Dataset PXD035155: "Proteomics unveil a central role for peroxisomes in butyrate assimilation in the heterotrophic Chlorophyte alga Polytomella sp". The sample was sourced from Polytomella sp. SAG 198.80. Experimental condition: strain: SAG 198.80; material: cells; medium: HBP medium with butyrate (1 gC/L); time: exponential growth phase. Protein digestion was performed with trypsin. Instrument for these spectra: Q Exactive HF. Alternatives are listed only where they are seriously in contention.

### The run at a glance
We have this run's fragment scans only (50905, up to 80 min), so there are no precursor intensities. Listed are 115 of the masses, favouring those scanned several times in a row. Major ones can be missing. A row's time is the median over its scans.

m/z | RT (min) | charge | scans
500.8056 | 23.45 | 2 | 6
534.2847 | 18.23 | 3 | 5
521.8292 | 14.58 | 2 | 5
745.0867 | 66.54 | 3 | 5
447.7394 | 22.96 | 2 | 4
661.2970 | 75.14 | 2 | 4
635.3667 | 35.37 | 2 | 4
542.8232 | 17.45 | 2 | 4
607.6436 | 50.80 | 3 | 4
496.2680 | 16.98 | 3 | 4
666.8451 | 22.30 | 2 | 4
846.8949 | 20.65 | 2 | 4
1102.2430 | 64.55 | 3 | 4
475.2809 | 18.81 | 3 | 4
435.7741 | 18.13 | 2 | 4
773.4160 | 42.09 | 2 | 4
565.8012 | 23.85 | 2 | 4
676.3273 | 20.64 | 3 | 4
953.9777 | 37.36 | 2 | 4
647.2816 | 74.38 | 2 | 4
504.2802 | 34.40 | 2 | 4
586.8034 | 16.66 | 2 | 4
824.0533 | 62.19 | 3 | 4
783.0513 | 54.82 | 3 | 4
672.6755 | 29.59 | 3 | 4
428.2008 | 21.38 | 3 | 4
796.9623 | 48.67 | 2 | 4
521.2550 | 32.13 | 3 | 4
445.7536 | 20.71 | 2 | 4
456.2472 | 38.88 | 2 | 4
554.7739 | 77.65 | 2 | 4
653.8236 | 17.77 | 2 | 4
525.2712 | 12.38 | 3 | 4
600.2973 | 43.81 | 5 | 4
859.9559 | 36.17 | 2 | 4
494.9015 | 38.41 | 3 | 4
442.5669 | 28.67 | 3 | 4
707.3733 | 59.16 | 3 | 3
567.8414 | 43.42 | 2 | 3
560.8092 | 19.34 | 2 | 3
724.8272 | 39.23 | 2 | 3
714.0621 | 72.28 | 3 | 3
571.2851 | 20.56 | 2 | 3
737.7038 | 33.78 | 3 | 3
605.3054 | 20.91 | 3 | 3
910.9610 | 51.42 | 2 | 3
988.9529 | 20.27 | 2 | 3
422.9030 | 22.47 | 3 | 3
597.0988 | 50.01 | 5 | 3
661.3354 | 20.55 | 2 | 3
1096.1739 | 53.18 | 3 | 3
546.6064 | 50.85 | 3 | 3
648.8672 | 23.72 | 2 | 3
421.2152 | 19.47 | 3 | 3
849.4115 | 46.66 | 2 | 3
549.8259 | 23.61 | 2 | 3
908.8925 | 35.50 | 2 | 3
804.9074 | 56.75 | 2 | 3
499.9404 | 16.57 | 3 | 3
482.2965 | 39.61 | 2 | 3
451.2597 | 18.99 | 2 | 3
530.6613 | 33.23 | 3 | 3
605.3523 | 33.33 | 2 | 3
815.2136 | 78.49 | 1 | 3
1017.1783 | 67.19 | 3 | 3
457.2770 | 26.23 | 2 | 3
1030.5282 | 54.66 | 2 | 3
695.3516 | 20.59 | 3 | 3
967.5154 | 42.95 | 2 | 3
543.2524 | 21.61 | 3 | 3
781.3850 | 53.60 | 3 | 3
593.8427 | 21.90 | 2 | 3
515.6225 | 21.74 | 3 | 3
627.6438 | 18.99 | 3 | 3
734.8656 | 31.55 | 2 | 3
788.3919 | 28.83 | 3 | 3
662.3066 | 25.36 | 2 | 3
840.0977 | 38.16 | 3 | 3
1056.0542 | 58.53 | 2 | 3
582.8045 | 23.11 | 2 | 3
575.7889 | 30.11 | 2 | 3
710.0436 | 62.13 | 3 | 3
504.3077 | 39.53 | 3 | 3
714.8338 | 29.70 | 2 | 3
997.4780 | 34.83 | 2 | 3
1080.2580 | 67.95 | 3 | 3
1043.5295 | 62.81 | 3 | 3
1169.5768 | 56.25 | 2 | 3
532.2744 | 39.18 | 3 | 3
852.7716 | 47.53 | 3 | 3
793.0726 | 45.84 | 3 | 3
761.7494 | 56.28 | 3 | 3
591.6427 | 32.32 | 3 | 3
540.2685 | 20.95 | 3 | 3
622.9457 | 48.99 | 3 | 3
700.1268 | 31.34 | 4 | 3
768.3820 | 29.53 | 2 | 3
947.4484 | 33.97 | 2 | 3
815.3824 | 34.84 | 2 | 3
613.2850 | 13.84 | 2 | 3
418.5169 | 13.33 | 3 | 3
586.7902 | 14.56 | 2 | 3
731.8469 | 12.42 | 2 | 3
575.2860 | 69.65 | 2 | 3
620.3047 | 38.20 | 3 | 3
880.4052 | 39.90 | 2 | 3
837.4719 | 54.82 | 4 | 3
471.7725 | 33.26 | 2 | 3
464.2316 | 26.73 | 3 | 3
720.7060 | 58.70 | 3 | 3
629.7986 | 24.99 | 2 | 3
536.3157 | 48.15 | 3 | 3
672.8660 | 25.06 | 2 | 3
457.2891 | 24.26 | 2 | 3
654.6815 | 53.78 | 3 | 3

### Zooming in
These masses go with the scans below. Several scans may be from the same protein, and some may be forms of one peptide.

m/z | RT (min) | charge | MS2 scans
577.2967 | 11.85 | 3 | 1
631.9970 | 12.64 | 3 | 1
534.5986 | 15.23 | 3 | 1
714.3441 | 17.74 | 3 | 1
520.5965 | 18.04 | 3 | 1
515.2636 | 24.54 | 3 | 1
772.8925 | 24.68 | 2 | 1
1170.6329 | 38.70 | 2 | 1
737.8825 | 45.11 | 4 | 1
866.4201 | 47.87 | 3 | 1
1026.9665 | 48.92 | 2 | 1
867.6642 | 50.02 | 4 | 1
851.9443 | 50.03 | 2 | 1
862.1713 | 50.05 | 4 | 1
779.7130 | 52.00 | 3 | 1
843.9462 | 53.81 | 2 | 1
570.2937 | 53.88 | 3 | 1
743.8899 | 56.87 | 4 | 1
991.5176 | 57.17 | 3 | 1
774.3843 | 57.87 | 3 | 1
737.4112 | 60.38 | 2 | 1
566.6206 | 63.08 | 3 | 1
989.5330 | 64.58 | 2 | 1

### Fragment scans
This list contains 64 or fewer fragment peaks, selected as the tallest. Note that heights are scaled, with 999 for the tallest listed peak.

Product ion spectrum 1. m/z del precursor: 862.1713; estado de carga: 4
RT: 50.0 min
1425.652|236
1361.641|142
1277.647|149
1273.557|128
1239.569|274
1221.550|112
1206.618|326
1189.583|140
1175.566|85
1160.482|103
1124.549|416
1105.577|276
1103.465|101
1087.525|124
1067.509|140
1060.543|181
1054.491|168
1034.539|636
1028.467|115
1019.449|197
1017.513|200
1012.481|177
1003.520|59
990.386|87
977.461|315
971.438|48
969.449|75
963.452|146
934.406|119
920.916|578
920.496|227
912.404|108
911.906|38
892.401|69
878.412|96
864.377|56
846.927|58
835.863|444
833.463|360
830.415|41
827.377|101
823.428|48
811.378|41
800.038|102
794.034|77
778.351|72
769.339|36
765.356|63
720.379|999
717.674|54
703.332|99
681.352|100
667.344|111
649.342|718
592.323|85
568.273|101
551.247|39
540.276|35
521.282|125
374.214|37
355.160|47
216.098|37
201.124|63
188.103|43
Call: NTPGAENVIFSTHC(+57.02)QNDLGLATANSLAGAFAGAR
ID confidence: high, 90%
Alternative assignments: none
Source protein: 2-isopropylmalate synthase (PPAR00522_LOCUS18002, A0A7S0VD69, Polytomella parva)
Assignments: a2 = 188.103, internal SL = 201.124, b2 = 216.098, internal PGAE = 355.160, y4 = 374.214, y5 = 521.282, internal PGAENV = 568.273, y6 = 592.323, y7 = 649.342, y8 = 720.379, b8-H2O = 765.356, y9 = 833.463, y10 = 920.496, b17-H2O++ = 934.406, y11-NH3 = 1017.513, b19-H2O++ = 1019.449, b19++ = 1028.467, y11 = 1034.539, y12 = 1105.577, y13-NH3 = 1189.583, y13 = 1206.618, y14 = 1277.647

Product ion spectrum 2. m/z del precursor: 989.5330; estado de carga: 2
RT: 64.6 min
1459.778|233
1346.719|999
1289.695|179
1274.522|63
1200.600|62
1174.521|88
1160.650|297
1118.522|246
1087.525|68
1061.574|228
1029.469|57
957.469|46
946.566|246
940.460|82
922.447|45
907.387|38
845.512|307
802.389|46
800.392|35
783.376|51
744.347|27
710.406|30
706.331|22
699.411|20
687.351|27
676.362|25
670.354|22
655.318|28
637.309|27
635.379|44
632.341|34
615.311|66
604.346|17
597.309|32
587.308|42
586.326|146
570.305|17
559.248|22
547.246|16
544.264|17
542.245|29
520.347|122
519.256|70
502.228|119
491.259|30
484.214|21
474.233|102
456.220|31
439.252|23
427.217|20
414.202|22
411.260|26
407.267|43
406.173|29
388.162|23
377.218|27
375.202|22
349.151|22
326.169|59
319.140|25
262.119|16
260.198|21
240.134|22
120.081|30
Call: LSGFNLGEVDTPLDLFIK
ID confidence: very high, 99%
Alternative assignments: none
Source protein: MPN domain-containing protein (PPAR00522_LOCUS14595, A0A7S0V8A5, Polytomella parva)
Assignments: imm. F = 120.081, b3-H2O = 240.134, y2 = 260.198, internal FN = 262.119, internal GFN = 319.140, internal PLD = 326.169, internal FNL = 375.202, internal SGFN = 406.173, y3 = 407.267, internal DTPL = 427.217, internal PLDL = 439.252, a5 = 491.259, b5-NH3 = 502.228, b5 = 519.256, y4 = 520.347, internal PLDLF = 586.326, a6 = 604.346, b6-NH3 = 615.311, b6 = 632.341, y5 = 635.379, internal PLDLFI = 699.411, b8-H2O = 800.392, y7 = 845.512, y8 = 946.566, y9 = 1061.574, y10 = 1160.650, y11 = 1289.695, y12 = 1346.719, y13 = 1459.778

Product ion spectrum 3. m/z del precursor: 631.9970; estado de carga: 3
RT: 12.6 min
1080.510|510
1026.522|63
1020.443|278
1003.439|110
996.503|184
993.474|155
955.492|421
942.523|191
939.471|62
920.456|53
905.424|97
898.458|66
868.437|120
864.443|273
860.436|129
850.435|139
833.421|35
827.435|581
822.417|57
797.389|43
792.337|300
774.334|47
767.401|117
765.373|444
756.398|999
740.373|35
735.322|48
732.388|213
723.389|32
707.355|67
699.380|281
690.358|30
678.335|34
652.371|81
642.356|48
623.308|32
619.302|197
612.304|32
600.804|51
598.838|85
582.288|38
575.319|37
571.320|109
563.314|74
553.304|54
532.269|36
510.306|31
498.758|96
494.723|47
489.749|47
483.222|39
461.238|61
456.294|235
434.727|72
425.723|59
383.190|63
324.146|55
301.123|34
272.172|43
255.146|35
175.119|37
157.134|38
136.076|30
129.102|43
Call: GAQKPAVDTAGAAGGADLAPR
ID confidence: very high, 99%
Alternative assignments: none
Source protein: Uncharacterized protein (PPAR00522_LOCUS8886, A0A7S0UV75, Polytomella parva)
Assignments: y1 = 175.119, y2-NH3 = 255.146, y2 = 272.172, internal PAVD = 383.190, b9-H2O++ = 425.723, b9++ = 434.727, y4 = 456.294, b10-H2O++ = 461.238, b11-H2O++ = 489.749, b11++ = 498.758, b6 = 553.304, y5 = 571.320, y6 = 642.356, b7 = 652.371, y7 = 699.380, y8 = 756.398, b8 = 767.401, y9 = 827.435, b9-H2O = 850.435, b20++ = 860.436, b9 = 868.437, y10 = 898.458, b10 = 939.471, y11 = 955.492, b11 = 996.503, y12 = 1026.522
Probably mixed in: ALSEVSDTTVSR, 2+, precursor 632.83. Ions: y5 = 563.314, y6 = 678.335, y7 = 765.373, y8 = 864.443, y10 = 1080.510

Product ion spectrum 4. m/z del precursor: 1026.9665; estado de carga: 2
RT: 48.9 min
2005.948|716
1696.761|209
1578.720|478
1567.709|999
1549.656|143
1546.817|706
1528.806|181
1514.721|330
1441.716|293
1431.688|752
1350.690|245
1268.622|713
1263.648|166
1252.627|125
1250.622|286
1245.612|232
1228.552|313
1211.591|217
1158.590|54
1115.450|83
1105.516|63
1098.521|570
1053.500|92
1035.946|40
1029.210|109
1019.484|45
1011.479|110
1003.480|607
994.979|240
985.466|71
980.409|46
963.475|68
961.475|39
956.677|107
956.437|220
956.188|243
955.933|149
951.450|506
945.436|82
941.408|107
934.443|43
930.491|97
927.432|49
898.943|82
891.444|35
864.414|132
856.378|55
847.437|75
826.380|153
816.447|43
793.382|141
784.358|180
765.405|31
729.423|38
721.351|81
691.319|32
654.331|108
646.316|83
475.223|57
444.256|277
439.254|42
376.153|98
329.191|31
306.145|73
Call: VM(+15.99)EVM(+15.99)YGLFSAFSDPATR
ID confidence: high, 90%
Alternative assignments: none
Source protein: CRAL-TRIO domain-containing protein (PPAR00522_LOCUS21386, A0A7S0VKZ0, Polytomella parva)
Assignments: internal FSA = 306.145, y3-H2O = 329.191, b3 = 376.153, y4 = 444.256, b4 = 475.223, y6 = 646.316, y7 = 793.382, y8 = 864.414, y9 = 951.450, prec-CH4SO++ = 994.979, y10 = 1098.521, y11 = 1211.591, y12-H2O = 1250.622, y12 = 1268.622, y13 = 1431.688, y14-CH4SO = 1514.721, y14 = 1578.720

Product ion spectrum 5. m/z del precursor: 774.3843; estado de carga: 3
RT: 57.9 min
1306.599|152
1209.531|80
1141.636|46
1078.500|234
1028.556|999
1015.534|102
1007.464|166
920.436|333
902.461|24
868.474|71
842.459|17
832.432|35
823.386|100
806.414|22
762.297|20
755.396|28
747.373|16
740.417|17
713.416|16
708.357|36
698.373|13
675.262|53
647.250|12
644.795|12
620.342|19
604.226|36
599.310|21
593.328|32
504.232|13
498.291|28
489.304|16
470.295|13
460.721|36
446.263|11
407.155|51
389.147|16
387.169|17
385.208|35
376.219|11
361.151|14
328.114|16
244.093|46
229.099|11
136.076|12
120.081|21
Call: LGVDIIEAGFPMASPDDFEAVK
ID confidence: very high, 99%
Alternative assignments: none
Source protein: 2-isopropylmalate synthase (PPAR00522_LOCUS18002, A0A7S0VD69, Polytomella parva)
Assignments: imm. F = 120.081, internal PM = 229.099, internal PDD = 328.114, b4 = 385.208, internal PMAS = 387.169, y4 = 446.263, y8++ = 460.721, a5 = 470.295, b5 = 498.291, y9++ = 504.232, y5 = 593.328, internal PDDFE = 604.226, y12-H2O++ = 644.795, internal PDDFEA = 675.262, y6 = 708.357, b7 = 740.417, y7 = 823.386, b9 = 868.474, y8 = 920.436, y9 = 1007.464, b10 = 1015.534, y10 = 1078.500, y11 = 1209.531, y12 = 1306.599
Probably mixed in: ENYIPVSLFYFR, 2+, precursor 774.40. Ions: b2 = 244.093, b3 = 407.155, y6 = 832.432, y8 = 1028.556, y9 = 1141.636

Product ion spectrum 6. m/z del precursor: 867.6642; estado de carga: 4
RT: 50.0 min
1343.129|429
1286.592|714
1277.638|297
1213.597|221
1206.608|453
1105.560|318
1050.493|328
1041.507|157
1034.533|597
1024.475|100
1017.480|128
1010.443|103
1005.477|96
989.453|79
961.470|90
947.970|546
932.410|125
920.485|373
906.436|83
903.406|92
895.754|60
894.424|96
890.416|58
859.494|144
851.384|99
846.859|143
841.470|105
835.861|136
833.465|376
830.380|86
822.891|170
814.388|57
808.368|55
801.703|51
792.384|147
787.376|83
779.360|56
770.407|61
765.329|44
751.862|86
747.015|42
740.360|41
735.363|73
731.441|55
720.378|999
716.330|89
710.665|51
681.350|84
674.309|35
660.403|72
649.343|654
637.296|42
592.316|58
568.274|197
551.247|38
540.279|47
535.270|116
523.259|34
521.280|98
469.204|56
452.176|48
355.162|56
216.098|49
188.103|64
Call: NTPGAENVIFSTHC(+57.02)QNDLGLATANSLAGAFAGAR plus a sodium ion in place of a proton (+21.982 Da), site not determined
ID confidence: low, 40%
Alternative assignments: none
Source protein: 2-isopropylmalate synthase (PPAR00522_LOCUS18002, A0A7S0VD69, Polytomella parva), if the peptide is right
Assignments: a2 = 188.103, b2 = 216.098, internal PGAE = 355.162, internal PGAEN = 469.204, y5 = 521.280, y6 = 592.316, y7 = 649.343, y8 = 720.378, y9 = 833.465, y26+++ = 895.754, y19++ = 906.436, y10 = 920.485, y20-H2O++ = 961.470, y11 = 1034.533, y21-H2O++ = 1041.507, y21++ = 1050.493, y12 = 1105.560, y13 = 1206.608, b12-H2O = 1213.597, y14 = 1277.638, y25++ = 1286.592, y26++ = 1343.129

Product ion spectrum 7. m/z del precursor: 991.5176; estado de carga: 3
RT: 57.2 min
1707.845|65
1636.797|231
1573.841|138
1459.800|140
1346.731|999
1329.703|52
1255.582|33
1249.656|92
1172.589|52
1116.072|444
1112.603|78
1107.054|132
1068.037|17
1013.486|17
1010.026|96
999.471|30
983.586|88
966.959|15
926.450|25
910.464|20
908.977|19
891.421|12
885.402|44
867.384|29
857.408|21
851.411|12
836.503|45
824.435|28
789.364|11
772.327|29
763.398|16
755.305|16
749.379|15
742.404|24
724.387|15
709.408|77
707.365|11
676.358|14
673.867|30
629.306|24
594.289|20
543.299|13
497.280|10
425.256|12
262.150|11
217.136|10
Call: AGATTLNIPDTTGWNLPHEFGGLIAHLR
ID confidence: high, 90%
Alternative assignments: none
Source protein: 2-isopropylmalate synthase (PPAR00522_LOCUS18002, A0A7S0VD69, Polytomella parva)
Assignments: y3 = 425.256, b6-H2O = 497.280, y12++ = 673.867, b8-H2O = 724.387, b8 = 742.404, y8 = 836.503, y16++ = 908.977, y9 = 983.586, y18++ = 1010.026, y20-H2O++ = 1107.054, y10 = 1112.603, y20++ = 1116.072, y21++ = 1172.589, y11 = 1249.656, y12-NH3 = 1329.703, y12 = 1346.731, y13 = 1459.800, y14 = 1573.841

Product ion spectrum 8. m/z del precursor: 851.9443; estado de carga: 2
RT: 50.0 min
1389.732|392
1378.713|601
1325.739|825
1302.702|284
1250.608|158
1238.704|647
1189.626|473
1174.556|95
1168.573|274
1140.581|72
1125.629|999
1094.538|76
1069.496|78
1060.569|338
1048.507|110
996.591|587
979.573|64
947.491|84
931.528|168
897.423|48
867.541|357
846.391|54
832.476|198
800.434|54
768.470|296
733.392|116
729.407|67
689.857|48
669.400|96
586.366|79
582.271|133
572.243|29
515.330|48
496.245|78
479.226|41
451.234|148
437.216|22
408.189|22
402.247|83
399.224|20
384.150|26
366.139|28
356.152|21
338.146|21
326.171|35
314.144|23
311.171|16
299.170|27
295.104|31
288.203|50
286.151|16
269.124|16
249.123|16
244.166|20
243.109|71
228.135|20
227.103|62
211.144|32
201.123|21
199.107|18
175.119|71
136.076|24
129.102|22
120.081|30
Call: AGNASLEEVVM(+15.99)AINLR
ID confidence: very high, 99%
Alternative assignments: none
Source protein: 2-isopropylmalate synthase (PPAR00522_LOCUS18002, A0A7S0VD69, Polytomella parva)
Assignments: y1 = 175.119, b3 = 243.109, a4 = 286.151, y2 = 288.203, internal AIN = 299.170, b4 = 314.144, b5-NH3 = 384.150, y3 = 402.247, b6-H2O = 496.245, y4 = 515.330, y5 = 586.366, y6-CH4SO = 669.400, y6 = 733.392, y7-CH4SO = 768.470, y7 = 832.476, y8-CH4SO = 867.541, y8 = 931.528, y9 = 1060.569, y10-CH4SO = 1125.629, y10 = 1189.626, y11-CH4SO = 1238.704, y11 = 1302.702, y12-CH4SO = 1325.739, y12 = 1389.732

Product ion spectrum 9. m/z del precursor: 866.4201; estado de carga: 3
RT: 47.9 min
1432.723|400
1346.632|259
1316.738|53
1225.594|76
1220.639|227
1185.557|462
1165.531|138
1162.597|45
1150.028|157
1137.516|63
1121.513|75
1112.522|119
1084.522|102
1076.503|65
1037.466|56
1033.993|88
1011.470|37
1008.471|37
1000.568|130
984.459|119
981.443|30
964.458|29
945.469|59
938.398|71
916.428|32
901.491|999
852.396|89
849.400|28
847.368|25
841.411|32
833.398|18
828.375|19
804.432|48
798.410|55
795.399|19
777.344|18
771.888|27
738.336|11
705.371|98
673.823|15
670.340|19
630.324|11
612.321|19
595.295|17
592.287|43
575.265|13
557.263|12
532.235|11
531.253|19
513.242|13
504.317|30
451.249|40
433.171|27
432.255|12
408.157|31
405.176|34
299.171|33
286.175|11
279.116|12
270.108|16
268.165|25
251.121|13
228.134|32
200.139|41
Call: NIAMTVGNDVQPDGYVPVIC(+57.02)GLSR + a sodium ion in place of a proton (+21.982 Da) (site open)
ID confidence: high, 90%
Alternative assignments: none
Source protein: 2-isopropylmalate synthase (PPAR00522_LOCUS18002, A0A7S0VD69, Polytomella parva)
Assignments: a2 = 200.139, b2 = 228.134, internal PDG = 270.108, b3 = 299.171, y4 = 432.255, internal PDGY = 433.171, y8++ = 451.249, b5-H2O = 513.242, b5 = 531.253, internal PDGYV = 532.235, y5-NH3 = 575.265, y5 = 592.287, b6-H2O = 612.321, b6 = 630.324, y6 = 705.371, y14-H2O++ = 771.888, y7 = 804.432, y8 = 901.491, b9 = 938.398, y18++ = 984.459, y9 = 1000.568, y19++ = 1033.993, b10 = 1037.466, y20++ = 1084.522, y21++ = 1150.028, b11 = 1165.531, y22++ = 1185.557, y11 = 1220.639, y13 = 1432.723

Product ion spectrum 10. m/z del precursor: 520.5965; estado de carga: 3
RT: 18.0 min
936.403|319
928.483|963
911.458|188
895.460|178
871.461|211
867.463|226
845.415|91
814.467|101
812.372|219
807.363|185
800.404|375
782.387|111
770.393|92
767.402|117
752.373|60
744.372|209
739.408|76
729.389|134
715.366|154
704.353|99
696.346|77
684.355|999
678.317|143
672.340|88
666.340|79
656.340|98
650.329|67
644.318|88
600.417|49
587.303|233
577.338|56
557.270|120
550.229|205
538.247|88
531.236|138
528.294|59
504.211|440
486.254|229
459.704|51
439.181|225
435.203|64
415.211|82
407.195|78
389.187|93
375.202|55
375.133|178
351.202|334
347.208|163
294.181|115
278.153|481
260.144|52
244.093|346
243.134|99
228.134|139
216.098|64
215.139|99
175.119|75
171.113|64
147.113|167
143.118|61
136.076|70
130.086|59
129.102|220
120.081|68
Call: VHM(+15.99)FLATSEIHMK
ID confidence: high, 90%
Alternative assignments: none
Source protein: 2-isopropylmalate synthase (PPAR00522_LOCUS18002, A0A7S0VD69, Polytomella parva)
Assignments: imm. F = 120.081, y1-H2O = 129.102, y1-NH3 = 130.086, y1 = 147.113, y2-H2O = 260.144, y2 = 278.153, y3 = 415.211, y4 = 528.294, b4 = 531.236, b5 = 644.318, b6 = 715.366, y6 = 744.372, y7 = 845.415

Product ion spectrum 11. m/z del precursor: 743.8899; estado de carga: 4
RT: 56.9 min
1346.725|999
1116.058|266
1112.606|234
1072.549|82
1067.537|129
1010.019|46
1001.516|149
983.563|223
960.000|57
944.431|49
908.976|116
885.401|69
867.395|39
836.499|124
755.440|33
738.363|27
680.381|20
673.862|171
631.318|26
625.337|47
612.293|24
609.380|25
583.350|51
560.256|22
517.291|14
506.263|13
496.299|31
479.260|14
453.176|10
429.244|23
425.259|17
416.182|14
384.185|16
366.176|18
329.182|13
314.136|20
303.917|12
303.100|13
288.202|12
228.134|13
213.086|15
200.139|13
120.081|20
The same neutral mass as scan 7, in a different charge state and at about the same time. Recurring here: that scan's y8, y9, y10, y12, y12++, y16++, y18++ and y20++.
Call: AGATTLNIPDTTGWNLPHEFGGLIAHLR
ID confidence: high, 90%
Alternative assignments: none
Source protein: 2-isopropylmalate synthase (PPAR00522_LOCUS18002, A0A7S0VD69, Polytomella parva)
Assignments: imm. F = 120.081, internal LN-CO = 200.139, internal PD = 213.086, internal LN = 228.134, y2 = 288.202, internal TLN = 329.182, b5-H2O = 384.185, y3 = 425.259, y4-NH3 = 479.260, y4 = 496.299, y5 = 609.380, b7-NH3 = 612.293, y11++ = 625.337, y12++ = 673.862, y8 = 836.499, y16++ = 908.976, y9 = 983.563, y18-NH3++ = 1001.516, y18++ = 1010.019, y19++ = 1067.537, y10 = 1112.606, y20++ = 1116.058, y12 = 1346.725

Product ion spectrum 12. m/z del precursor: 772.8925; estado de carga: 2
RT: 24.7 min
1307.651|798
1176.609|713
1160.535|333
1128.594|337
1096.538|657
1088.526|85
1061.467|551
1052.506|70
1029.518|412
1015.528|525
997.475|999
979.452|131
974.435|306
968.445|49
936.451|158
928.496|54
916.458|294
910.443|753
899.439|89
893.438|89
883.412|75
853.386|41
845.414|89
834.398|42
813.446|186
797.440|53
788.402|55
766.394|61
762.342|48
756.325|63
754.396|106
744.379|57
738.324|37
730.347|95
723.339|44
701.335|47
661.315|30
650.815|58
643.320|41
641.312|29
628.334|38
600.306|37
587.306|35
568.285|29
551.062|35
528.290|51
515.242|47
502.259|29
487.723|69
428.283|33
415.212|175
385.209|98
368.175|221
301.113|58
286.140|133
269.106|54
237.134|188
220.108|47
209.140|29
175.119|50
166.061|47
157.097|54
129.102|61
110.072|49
Call: VHMFLATSEIHMK selected as M+1
ID confidence: very high, 99%
Alternative assignments: none
Source protein: 2-isopropylmalate synthase (PPAR00522_LOCUS18002, A0A7S0VD69, Polytomella parva)
Assignments: imm. H = 110.072, y1-H2O = 129.102, a2 = 209.140, b2 = 237.134, b3 = 368.175, y3 = 415.212, b4 = 515.242, y4 = 528.290, b5 = 628.334, y6 = 744.379, y7 = 845.414, y8-NH3 = 899.439, y8 = 916.458, y10 = 1176.609, y11 = 1307.651

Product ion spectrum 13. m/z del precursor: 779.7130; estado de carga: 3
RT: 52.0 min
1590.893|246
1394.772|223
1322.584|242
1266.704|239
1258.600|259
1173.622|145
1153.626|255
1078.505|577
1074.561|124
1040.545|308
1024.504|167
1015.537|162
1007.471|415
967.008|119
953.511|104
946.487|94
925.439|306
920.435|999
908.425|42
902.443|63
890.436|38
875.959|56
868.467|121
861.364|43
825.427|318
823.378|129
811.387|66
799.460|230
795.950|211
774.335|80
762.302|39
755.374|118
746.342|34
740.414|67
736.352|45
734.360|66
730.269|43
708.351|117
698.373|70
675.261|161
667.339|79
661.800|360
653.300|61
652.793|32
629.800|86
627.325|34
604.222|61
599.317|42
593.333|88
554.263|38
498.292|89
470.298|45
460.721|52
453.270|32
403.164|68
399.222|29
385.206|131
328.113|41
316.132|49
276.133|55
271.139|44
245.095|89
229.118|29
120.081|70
Against scan 5, the neutral mass is about 15.99 Da heavier. Shared peaks include scan 5's b10, y5, y6, y7, y8, y8++, y9 and y10. Moved by the same mass: that scan's y12 to 1322.584.
Call: LGVDIIEAGFPM(+15.99)ASPDDFEAVK
ID confidence: very high, 99%
Alternative assignments: none
Source protein: 2-isopropylmalate synthase (PPAR00522_LOCUS18002, A0A7S0VD69, Polytomella parva)
Assignments: imm. F = 120.081, internal DI = 229.118, internal PM(+15.99) = 245.095, internal AGF = 276.133, internal PM(+15.99)A = 316.132, internal PDD = 328.113, b4 = 385.206, internal PM(+15.99)AS = 403.164, y8++ = 460.721, a5 = 470.298, b5 = 498.292, y5 = 593.333, internal PDDFE = 604.222, y12-CH4SO++ = 629.800, y12-H2O++ = 652.793, y12-NH3++ = 653.300, y12++ = 661.800, internal PDDFEA = 675.261, y6 = 708.351, b7 = 740.414, y7 = 823.378, b9 = 868.467, y8 = 920.435, y9 = 1007.471, b10 = 1015.537, y10 = 1078.505, y12-CH4SO = 1258.600, y12 = 1322.584

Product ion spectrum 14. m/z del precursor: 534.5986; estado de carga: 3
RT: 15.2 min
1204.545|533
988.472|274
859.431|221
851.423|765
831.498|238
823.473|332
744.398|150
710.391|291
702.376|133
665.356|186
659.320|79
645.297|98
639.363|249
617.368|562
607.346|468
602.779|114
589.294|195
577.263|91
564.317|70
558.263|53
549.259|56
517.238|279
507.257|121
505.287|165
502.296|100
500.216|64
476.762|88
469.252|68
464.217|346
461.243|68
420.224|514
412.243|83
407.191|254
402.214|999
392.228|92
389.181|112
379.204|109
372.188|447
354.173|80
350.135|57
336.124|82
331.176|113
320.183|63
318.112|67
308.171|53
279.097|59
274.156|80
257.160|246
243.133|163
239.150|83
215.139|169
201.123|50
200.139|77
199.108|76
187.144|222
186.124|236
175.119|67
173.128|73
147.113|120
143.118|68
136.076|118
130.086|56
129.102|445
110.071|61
Call: VANLDTEDHPSYLK
ID confidence: very high, 99%
Alternative assignments: none
Source protein: CRAL-TRIO domain-containing protein (PPAR00522_LOCUS21386, A0A7S0VKZ0, Polytomella parva)
Assignments: imm. H = 110.071, y1-H2O = 129.102, y1-NH3 = 130.086, imm. Y = 136.076, a2 = 143.118, y1 = 147.113, a3 = 257.160, internal PSYL = 461.243, y10++ = 602.779, y5 = 607.346, y11++ = 659.320, y6 = 744.398, y7 = 859.431, y8 = 988.472, y10 = 1204.545

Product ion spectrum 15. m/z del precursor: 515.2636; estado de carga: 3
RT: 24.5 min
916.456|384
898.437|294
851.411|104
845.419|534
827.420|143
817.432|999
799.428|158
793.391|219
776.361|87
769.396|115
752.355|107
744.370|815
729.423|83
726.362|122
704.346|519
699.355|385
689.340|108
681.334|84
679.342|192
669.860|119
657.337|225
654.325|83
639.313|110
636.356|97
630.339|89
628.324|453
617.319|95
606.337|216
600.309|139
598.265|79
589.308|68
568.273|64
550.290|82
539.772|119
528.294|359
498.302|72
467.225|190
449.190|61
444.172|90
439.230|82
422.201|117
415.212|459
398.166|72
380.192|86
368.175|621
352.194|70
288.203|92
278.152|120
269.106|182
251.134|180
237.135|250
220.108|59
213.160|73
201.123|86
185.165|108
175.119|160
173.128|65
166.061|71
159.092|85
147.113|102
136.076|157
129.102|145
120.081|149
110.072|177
Relative to scan 10, the neutral mass is about 16.00 Da lighter. Shared peaks include that scan's y1, y2, y3, y4, y6 and y7. Shifted by that mass: scan 10's b5 to 628.324, b6 to 699.355.
Call: VHMFLATSEIHMK
ID confidence: very high, 99%
Alternative assignments: none
Source protein: 2-isopropylmalate synthase (PPAR00522_LOCUS18002, A0A7S0VD69, Polytomella parva)
Assignments: imm. H = 110.072, imm. F = 120.081, y1-H2O = 129.102, y1 = 147.113, b2 = 237.135, internal HM = 269.106, y2 = 278.152, b3 = 368.175, internal EIH = 380.192, y3 = 415.212, internal SEIH = 467.225, y4 = 528.294, b5 = 628.324, y11++ = 654.325, y5 = 657.337, b6 = 699.355, y6-H2O = 726.362, y6 = 744.370, y7 = 845.419, y8-H2O = 898.437, y8 = 916.456

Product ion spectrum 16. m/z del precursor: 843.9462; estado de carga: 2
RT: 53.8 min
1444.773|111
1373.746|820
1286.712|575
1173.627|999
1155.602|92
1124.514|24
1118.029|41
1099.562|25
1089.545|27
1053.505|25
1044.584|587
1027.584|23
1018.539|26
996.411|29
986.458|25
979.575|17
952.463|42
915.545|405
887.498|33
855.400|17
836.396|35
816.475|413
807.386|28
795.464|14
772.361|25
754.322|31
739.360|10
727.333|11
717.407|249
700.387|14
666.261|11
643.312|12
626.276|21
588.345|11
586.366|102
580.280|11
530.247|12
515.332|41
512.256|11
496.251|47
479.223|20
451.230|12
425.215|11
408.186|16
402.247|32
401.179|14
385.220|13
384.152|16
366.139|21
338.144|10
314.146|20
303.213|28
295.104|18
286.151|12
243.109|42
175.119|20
Relative to scan 8, the neutral mass is about 16.00 Da lighter. Shared peaks include that scan's b3, b4, y1, y3, y4 and y5. Moved by the same mass: that scan's y6 to 717.407, y7 to 816.475, y8 to 915.545, y9 to 1044.584, y10 to 1173.627.
Call: AGNASLEEVVMAINLR
ID confidence: very high, 99%
Alternative assignments: none
Source protein: 2-isopropylmalate synthase (PPAR00522_LOCUS18002, A0A7S0VD69, Polytomella parva)
Assignments: y1 = 175.119, b3 = 243.109, a4 = 286.151, b4 = 314.146, b5-NH3 = 384.152, y3-NH3 = 385.220, b5 = 401.179, y3 = 402.247, b6-H2O = 496.251, y4 = 515.332, y5 = 586.366, b7-NH3 = 626.276, b7 = 643.312, y6-NH3 = 700.387, y6 = 717.407, y7 = 816.475, y8 = 915.545, y9 = 1044.584, y10 = 1173.627, y11 = 1286.712, y12 = 1373.746, y13 = 1444.773

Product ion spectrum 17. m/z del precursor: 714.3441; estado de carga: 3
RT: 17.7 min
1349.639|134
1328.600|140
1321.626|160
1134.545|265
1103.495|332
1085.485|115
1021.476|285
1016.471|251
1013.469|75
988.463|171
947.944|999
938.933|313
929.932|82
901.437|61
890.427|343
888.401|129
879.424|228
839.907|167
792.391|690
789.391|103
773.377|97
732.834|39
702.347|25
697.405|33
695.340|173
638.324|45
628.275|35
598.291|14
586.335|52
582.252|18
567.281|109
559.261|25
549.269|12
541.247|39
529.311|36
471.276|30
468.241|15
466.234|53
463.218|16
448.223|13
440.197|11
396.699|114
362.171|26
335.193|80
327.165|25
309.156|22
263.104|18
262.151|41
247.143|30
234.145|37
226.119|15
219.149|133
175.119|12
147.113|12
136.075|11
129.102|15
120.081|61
Call: VFDTTLRDGEQSPGATMTSK
ID confidence: very high, 99%
Alternative assignments: none
Source protein: 2-isopropylmalate synthase (PPAR00522_LOCUS18002, A0A7S0VD69, Polytomella parva)
Assignments: imm. F = 120.081, y1-H2O = 129.102, y1 = 147.113, a2 = 219.149, internal PGA = 226.119, y2 = 234.145, b2 = 247.143, internal FD = 263.104, internal PGAT = 327.165, y3 = 335.193, b3 = 362.171, y8++ = 396.699, y4-H2O = 448.223, b4 = 463.218, y4 = 466.234, y5-H2O = 549.269, b10-NH3++ = 559.261, y5 = 567.281, y6 = 638.324, y7 = 695.340, y14++ = 732.834, y15++ = 789.391, y8 = 792.391, y16++ = 839.907, y9 = 879.424, y17++ = 890.427, y18-H2O++ = 938.933, y18++ = 947.944, y19++ = 1021.476, b10 = 1134.545, b12 = 1349.639

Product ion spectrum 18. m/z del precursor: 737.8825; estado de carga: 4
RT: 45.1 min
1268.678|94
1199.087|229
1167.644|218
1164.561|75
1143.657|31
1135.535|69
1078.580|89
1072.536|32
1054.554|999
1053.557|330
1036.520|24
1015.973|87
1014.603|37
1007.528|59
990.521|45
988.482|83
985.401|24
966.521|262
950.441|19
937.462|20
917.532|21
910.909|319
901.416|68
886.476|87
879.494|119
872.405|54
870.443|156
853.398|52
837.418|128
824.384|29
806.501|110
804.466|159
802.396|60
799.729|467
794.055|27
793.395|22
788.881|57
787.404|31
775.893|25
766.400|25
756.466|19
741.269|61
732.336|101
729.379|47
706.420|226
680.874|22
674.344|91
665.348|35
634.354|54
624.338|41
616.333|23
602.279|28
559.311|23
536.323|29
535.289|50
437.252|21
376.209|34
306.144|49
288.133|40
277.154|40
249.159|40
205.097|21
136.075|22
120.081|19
Call: NFNVISHHSGAPSDLEDPLLVAVTATSR selected as M+1
ID confidence: high, 90%
Alternative assignments: none
Source protein: Uncharacterized protein (PPAR00522_LOCUS8886, A0A7S0UV75, Polytomella parva)
Assignments: imm. F = 120.081, y5 = 535.289, y6-H2O = 616.333, y6 = 634.354, b14++ = 732.336, y23+++ = 787.404, b15++ = 788.881, y8 = 804.466, b16++ = 853.398, b17++ = 910.909, y9 = 917.532, b18-H2O++ = 950.441, b19++ = 1015.973, b20++ = 1072.536, b11 = 1164.561

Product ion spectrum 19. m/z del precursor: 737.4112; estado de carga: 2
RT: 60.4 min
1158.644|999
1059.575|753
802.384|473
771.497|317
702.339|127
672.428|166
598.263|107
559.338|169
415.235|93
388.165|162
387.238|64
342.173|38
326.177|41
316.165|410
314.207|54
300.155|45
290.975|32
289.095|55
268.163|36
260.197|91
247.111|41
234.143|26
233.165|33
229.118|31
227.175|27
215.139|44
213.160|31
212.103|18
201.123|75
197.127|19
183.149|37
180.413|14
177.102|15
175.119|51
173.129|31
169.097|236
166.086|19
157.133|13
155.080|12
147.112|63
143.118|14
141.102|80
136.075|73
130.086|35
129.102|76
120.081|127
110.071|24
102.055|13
Call: PAFVC(+57.02)QVLAEVIK
ID confidence: very high, 99%
Alternative assignments: none
Source protein: 2-isopropylmalate synthase (PPAR00522_LOCUS18002, A0A7S0VD69, Polytomella parva)
Assignments: imm. E = 102.055, imm. F = 120.081, y1-H2O = 129.102, y1-NH3 = 130.086, a2 = 141.102, y1 = 147.112, b2 = 169.097, internal EV-CO = 201.123, internal VL = 213.160, internal EV = 229.118, y2 = 260.197, internal C(+57.02)Q = 289.095, internal AEV = 300.155, b3 = 316.165, a4 = 387.238, internal VC(+57.02)Q = 388.165, b4 = 415.235, y5 = 559.338, y6 = 672.428, y7 = 771.497, b7 = 802.384, y9 = 1059.575, y10 = 1158.644

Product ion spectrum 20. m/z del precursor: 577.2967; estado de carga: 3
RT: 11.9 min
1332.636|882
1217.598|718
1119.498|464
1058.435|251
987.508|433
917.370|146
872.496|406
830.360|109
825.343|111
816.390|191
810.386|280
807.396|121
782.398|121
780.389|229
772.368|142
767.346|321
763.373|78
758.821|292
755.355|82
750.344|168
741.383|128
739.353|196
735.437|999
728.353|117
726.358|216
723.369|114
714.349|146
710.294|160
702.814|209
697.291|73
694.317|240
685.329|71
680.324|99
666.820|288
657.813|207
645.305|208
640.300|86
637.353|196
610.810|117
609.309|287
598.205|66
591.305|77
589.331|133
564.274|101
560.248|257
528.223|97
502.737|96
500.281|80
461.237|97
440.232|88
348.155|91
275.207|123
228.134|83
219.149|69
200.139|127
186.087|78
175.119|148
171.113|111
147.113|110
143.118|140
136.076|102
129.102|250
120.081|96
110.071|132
Compared with scan 14, the neutral mass is about 128.09 Da heavier. Shared peaks include scan 14's y1. Shifted by that mass, divided by the ion's charge: scan 14's y5 to 735.437 (y6 here), y6 to 872.496 (y7 here), y10 to 1332.636 (y11 here), y10++ to 666.820 (y11++ here), y11++ to 723.369 (y12++ here).
Call: VANLDTEDHPSYLKK
ID confidence: very high, 99%
Alternative assignments: none
Source protein: CRAL-TRIO domain-containing protein (PPAR00522_LOCUS21386, A0A7S0VKZ0, Polytomella parva)
Assignments: imm. H = 110.071, y1-H2O = 129.102, imm. Y = 136.076, a2 = 143.118, y1 = 147.113, b2 = 171.113, internal AN = 186.087, internal NL-CO = 200.139, internal NL = 228.134, y2 = 275.207, internal PSY = 348.155, internal PSYL = 461.237, internal PSYLK = 589.331, y10++ = 609.309, y11-H2O++ = 657.813, y11++ = 666.820, y12-H2O++ = 714.349, y12++ = 723.369, y6 = 735.437, y13++ = 780.389, y14-NH3++ = 807.396, y7 = 872.496, y10 = 1217.598, y11 = 1332.636

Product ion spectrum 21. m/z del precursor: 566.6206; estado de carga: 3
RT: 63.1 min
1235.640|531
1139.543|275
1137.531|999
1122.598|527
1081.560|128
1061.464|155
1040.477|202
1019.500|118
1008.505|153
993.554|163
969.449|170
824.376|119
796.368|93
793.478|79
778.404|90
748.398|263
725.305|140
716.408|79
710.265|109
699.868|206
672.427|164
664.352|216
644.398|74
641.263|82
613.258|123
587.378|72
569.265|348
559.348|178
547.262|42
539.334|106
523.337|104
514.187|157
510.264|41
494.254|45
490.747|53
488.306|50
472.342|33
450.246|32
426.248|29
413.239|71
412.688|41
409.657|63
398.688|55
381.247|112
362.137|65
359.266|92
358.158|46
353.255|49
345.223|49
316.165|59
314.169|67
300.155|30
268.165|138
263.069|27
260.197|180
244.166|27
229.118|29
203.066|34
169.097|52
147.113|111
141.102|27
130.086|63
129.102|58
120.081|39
Call: not identified

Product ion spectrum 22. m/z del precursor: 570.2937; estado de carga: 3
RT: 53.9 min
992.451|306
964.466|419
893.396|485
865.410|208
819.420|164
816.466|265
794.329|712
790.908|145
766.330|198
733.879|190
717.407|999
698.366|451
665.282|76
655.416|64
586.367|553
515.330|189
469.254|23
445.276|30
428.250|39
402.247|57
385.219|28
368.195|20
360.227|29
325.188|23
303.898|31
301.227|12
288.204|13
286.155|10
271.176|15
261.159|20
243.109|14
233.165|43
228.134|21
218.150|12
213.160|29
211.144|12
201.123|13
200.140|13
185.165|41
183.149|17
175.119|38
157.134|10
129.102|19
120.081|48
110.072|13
Compared with scan 16, this peptide measures about 21.98 Da heavier. Recurring here: scan 16's b3, y1, y3, y4, y5, y6 and y7. Moved by the same mass: scan 16's b7 to 665.282.
Call: AGNASLEEVVMAINLR, carrying a sodium ion in place of a proton (+21.982 Da) at an undetermined site
ID confidence: high, 90%
Alternative assignments: none
Source protein: 2-isopropylmalate synthase (PPAR00522_LOCUS18002, A0A7S0VD69, Polytomella parva)
Assignments: y1 = 175.119, internal IN-CO = 200.140, internal SL = 201.123, internal IN = 228.134, b3 = 243.109, y2-NH3 = 271.176, y2 = 288.204, y3-NH3 = 385.219, y3 = 402.247, y4 = 515.330, y5 = 586.367, b7 = 665.282, y12++ = 698.366, y6 = 717.407, y13++ = 733.879, a8 = 766.330, y14++ = 790.908, b8 = 794.329, y7 = 816.466, y15++ = 819.420, b9 = 893.396

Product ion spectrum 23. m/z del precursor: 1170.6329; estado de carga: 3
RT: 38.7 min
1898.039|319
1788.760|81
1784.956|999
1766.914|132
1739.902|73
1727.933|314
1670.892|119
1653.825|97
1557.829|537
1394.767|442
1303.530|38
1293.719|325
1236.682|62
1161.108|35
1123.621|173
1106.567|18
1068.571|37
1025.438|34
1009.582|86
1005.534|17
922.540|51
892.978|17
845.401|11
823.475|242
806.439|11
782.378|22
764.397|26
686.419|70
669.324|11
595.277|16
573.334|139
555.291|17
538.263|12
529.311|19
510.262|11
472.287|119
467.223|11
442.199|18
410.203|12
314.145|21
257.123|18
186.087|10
Call: EEVVM(+15.99)AINLRGQQQLGGLYTGINSVHITPLSR
ID confidence: high, 90%
Alternative assignments: none
Source protein: 2-isopropylmalate synthase (PPAR00522_LOCUS18002, A0A7S0VD69, Polytomella parva)
Assignments: internal GQ = 186.087, internal QQ = 257.123, internal GQQ = 314.145, internal GQQQ = 442.199, y4 = 472.287, y5 = 573.334, y6 = 686.419, y7-NH3 = 806.439, y7 = 823.475, y17++ = 892.978, y8 = 922.540, y9 = 1009.582, y20-H2O++ = 1068.571, y10 = 1123.621, y22-H2O++ = 1161.108, y11 = 1236.682, y12 = 1293.719, y13 = 1394.767, y14 = 1557.829, y15 = 1670.892, y16 = 1727.933, y17 = 1784.956, y18 = 1898.039

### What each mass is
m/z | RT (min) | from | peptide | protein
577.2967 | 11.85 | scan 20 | VANLDTEDHPSYLKK | CRAL-TRIO domain-containing protein (A0A7S0VKZ0)
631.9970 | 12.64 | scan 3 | GAQKPAVDTAGAAGGADLAPR | Uncharacterized protein (A0A7S0UV75)
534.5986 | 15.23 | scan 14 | VANLDTEDHPSYLK | CRAL-TRIO domain-containing protein (A0A7S0VKZ0)
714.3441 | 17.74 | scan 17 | VFDTTLRDGEQSPGATMTSK | 2-isopropylmalate synthase (A0A7S0VD69)
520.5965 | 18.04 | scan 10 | VHM(+15.99)FLATSEIHMK | 2-isopropylmalate synthase (A0A7S0VD69)
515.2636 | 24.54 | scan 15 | VHMFLATSEIHMK | 2-isopropylmalate synthase (A0A7S0VD69)
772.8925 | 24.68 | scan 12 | VHMFLATSEIHMK selected as M+1 | 2-isopropylmalate synthase (A0A7S0VD69)
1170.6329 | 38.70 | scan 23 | EEVVM(+15.99)AINLRGQQQLGGLYTGINSVHITPLSR | 2-isopropylmalate synthase (A0A7S0VD69)
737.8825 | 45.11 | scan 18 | NFNVISHHSGAPSDLEDPLLVAVTATSR selected as M+1 | Uncharacterized protein (A0A7S0UV75)
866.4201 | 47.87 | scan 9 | NIAMTVGNDVQPDGYVPVIC(+57.02)GLSR and a sodium ion in place of a proton (+21.982 Da), position not fixed by the fragments | 2-isopropylmalate synthase (A0A7S0VD69)
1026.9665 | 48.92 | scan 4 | VM(+15.99)EVM(+15.99)YGLFSAFSDPATR | CRAL-TRIO domain-containing protein (A0A7S0VKZ0)
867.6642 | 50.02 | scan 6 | NTPGAENVIFSTHC(+57.02)QNDLGLATANSLAGAFAGAR, carrying a sodium ion in place of a proton (+21.982 Da) at an undetermined site (only a guess) | 2-isopropylmalate synthase (A0A7S0VD69), if the peptide is right
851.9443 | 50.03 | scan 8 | AGNASLEEVVM(+15.99)AINLR | 2-isopropylmalate synthase (A0A7S0VD69)
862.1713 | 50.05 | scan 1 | NTPGAENVIFSTHC(+57.02)QNDLGLATANSLAGAFAGAR | 2-isopropylmalate synthase (A0A7S0VD69)
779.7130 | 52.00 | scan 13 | LGVDIIEAGFPM(+15.99)ASPDDFEAVK | 2-isopropylmalate synthase (A0A7S0VD69)
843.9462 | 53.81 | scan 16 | AGNASLEEVVMAINLR | 2-isopropylmalate synthase (A0A7S0VD69)
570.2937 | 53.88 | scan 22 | AGNASLEEVVMAINLR, carrying a sodium ion in place of a proton (+21.982 Da) at an undetermined site | 2-isopropylmalate synthase (A0A7S0VD69)
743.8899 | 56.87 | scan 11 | AGATTLNIPDTTGWNLPHEFGGLIAHLR | 2-isopropylmalate synthase (A0A7S0VD69)
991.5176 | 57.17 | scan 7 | AGATTLNIPDTTGWNLPHEFGGLIAHLR | 2-isopropylmalate synthase (A0A7S0VD69)
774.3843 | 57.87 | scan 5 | LGVDIIEAGFPMASPDDFEAVK | 2-isopropylmalate synthase (A0A7S0VD69)
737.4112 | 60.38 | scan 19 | PAFVC(+57.02)QVLAEVIK | 2-isopropylmalate synthase (A0A7S0VD69)
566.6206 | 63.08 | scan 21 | no label | -
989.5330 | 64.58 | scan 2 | LSGFNLGEVDTPLDLFIK | MPN domain-containing protein (A0A7S0V8A5)

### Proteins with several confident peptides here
- Scans 1, 5, 7, 8, 9, 10, 11, 12, 13, 15, 16, 17, 19, 22 and 23: 9 peptides of 2-isopropylmalate synthase (PPAR00522_LOCUS18002, A0A7S0VD69, Polytomella parva). These scans cover residues 60-79, 91-136, 157-169, 210-250, 252-285 and 298-335 of its 606 residues. Scan 6 may belong here too.
- Scans 3 and 18: 2 peptides of Uncharacterized protein (PPAR00522_LOCUS8886, A0A7S0UV75, Polytomella parva). These scans cover residues 232-259 and 354-374 of its 427 residues.
- Scans 4, 14 and 20: 3 peptides of CRAL-TRIO domain-containing protein (PPAR00522_LOCUS21386, A0A7S0VKZ0, Polytomella parva). These scans cover residues 99-113 and 221-238 of its 421 residues.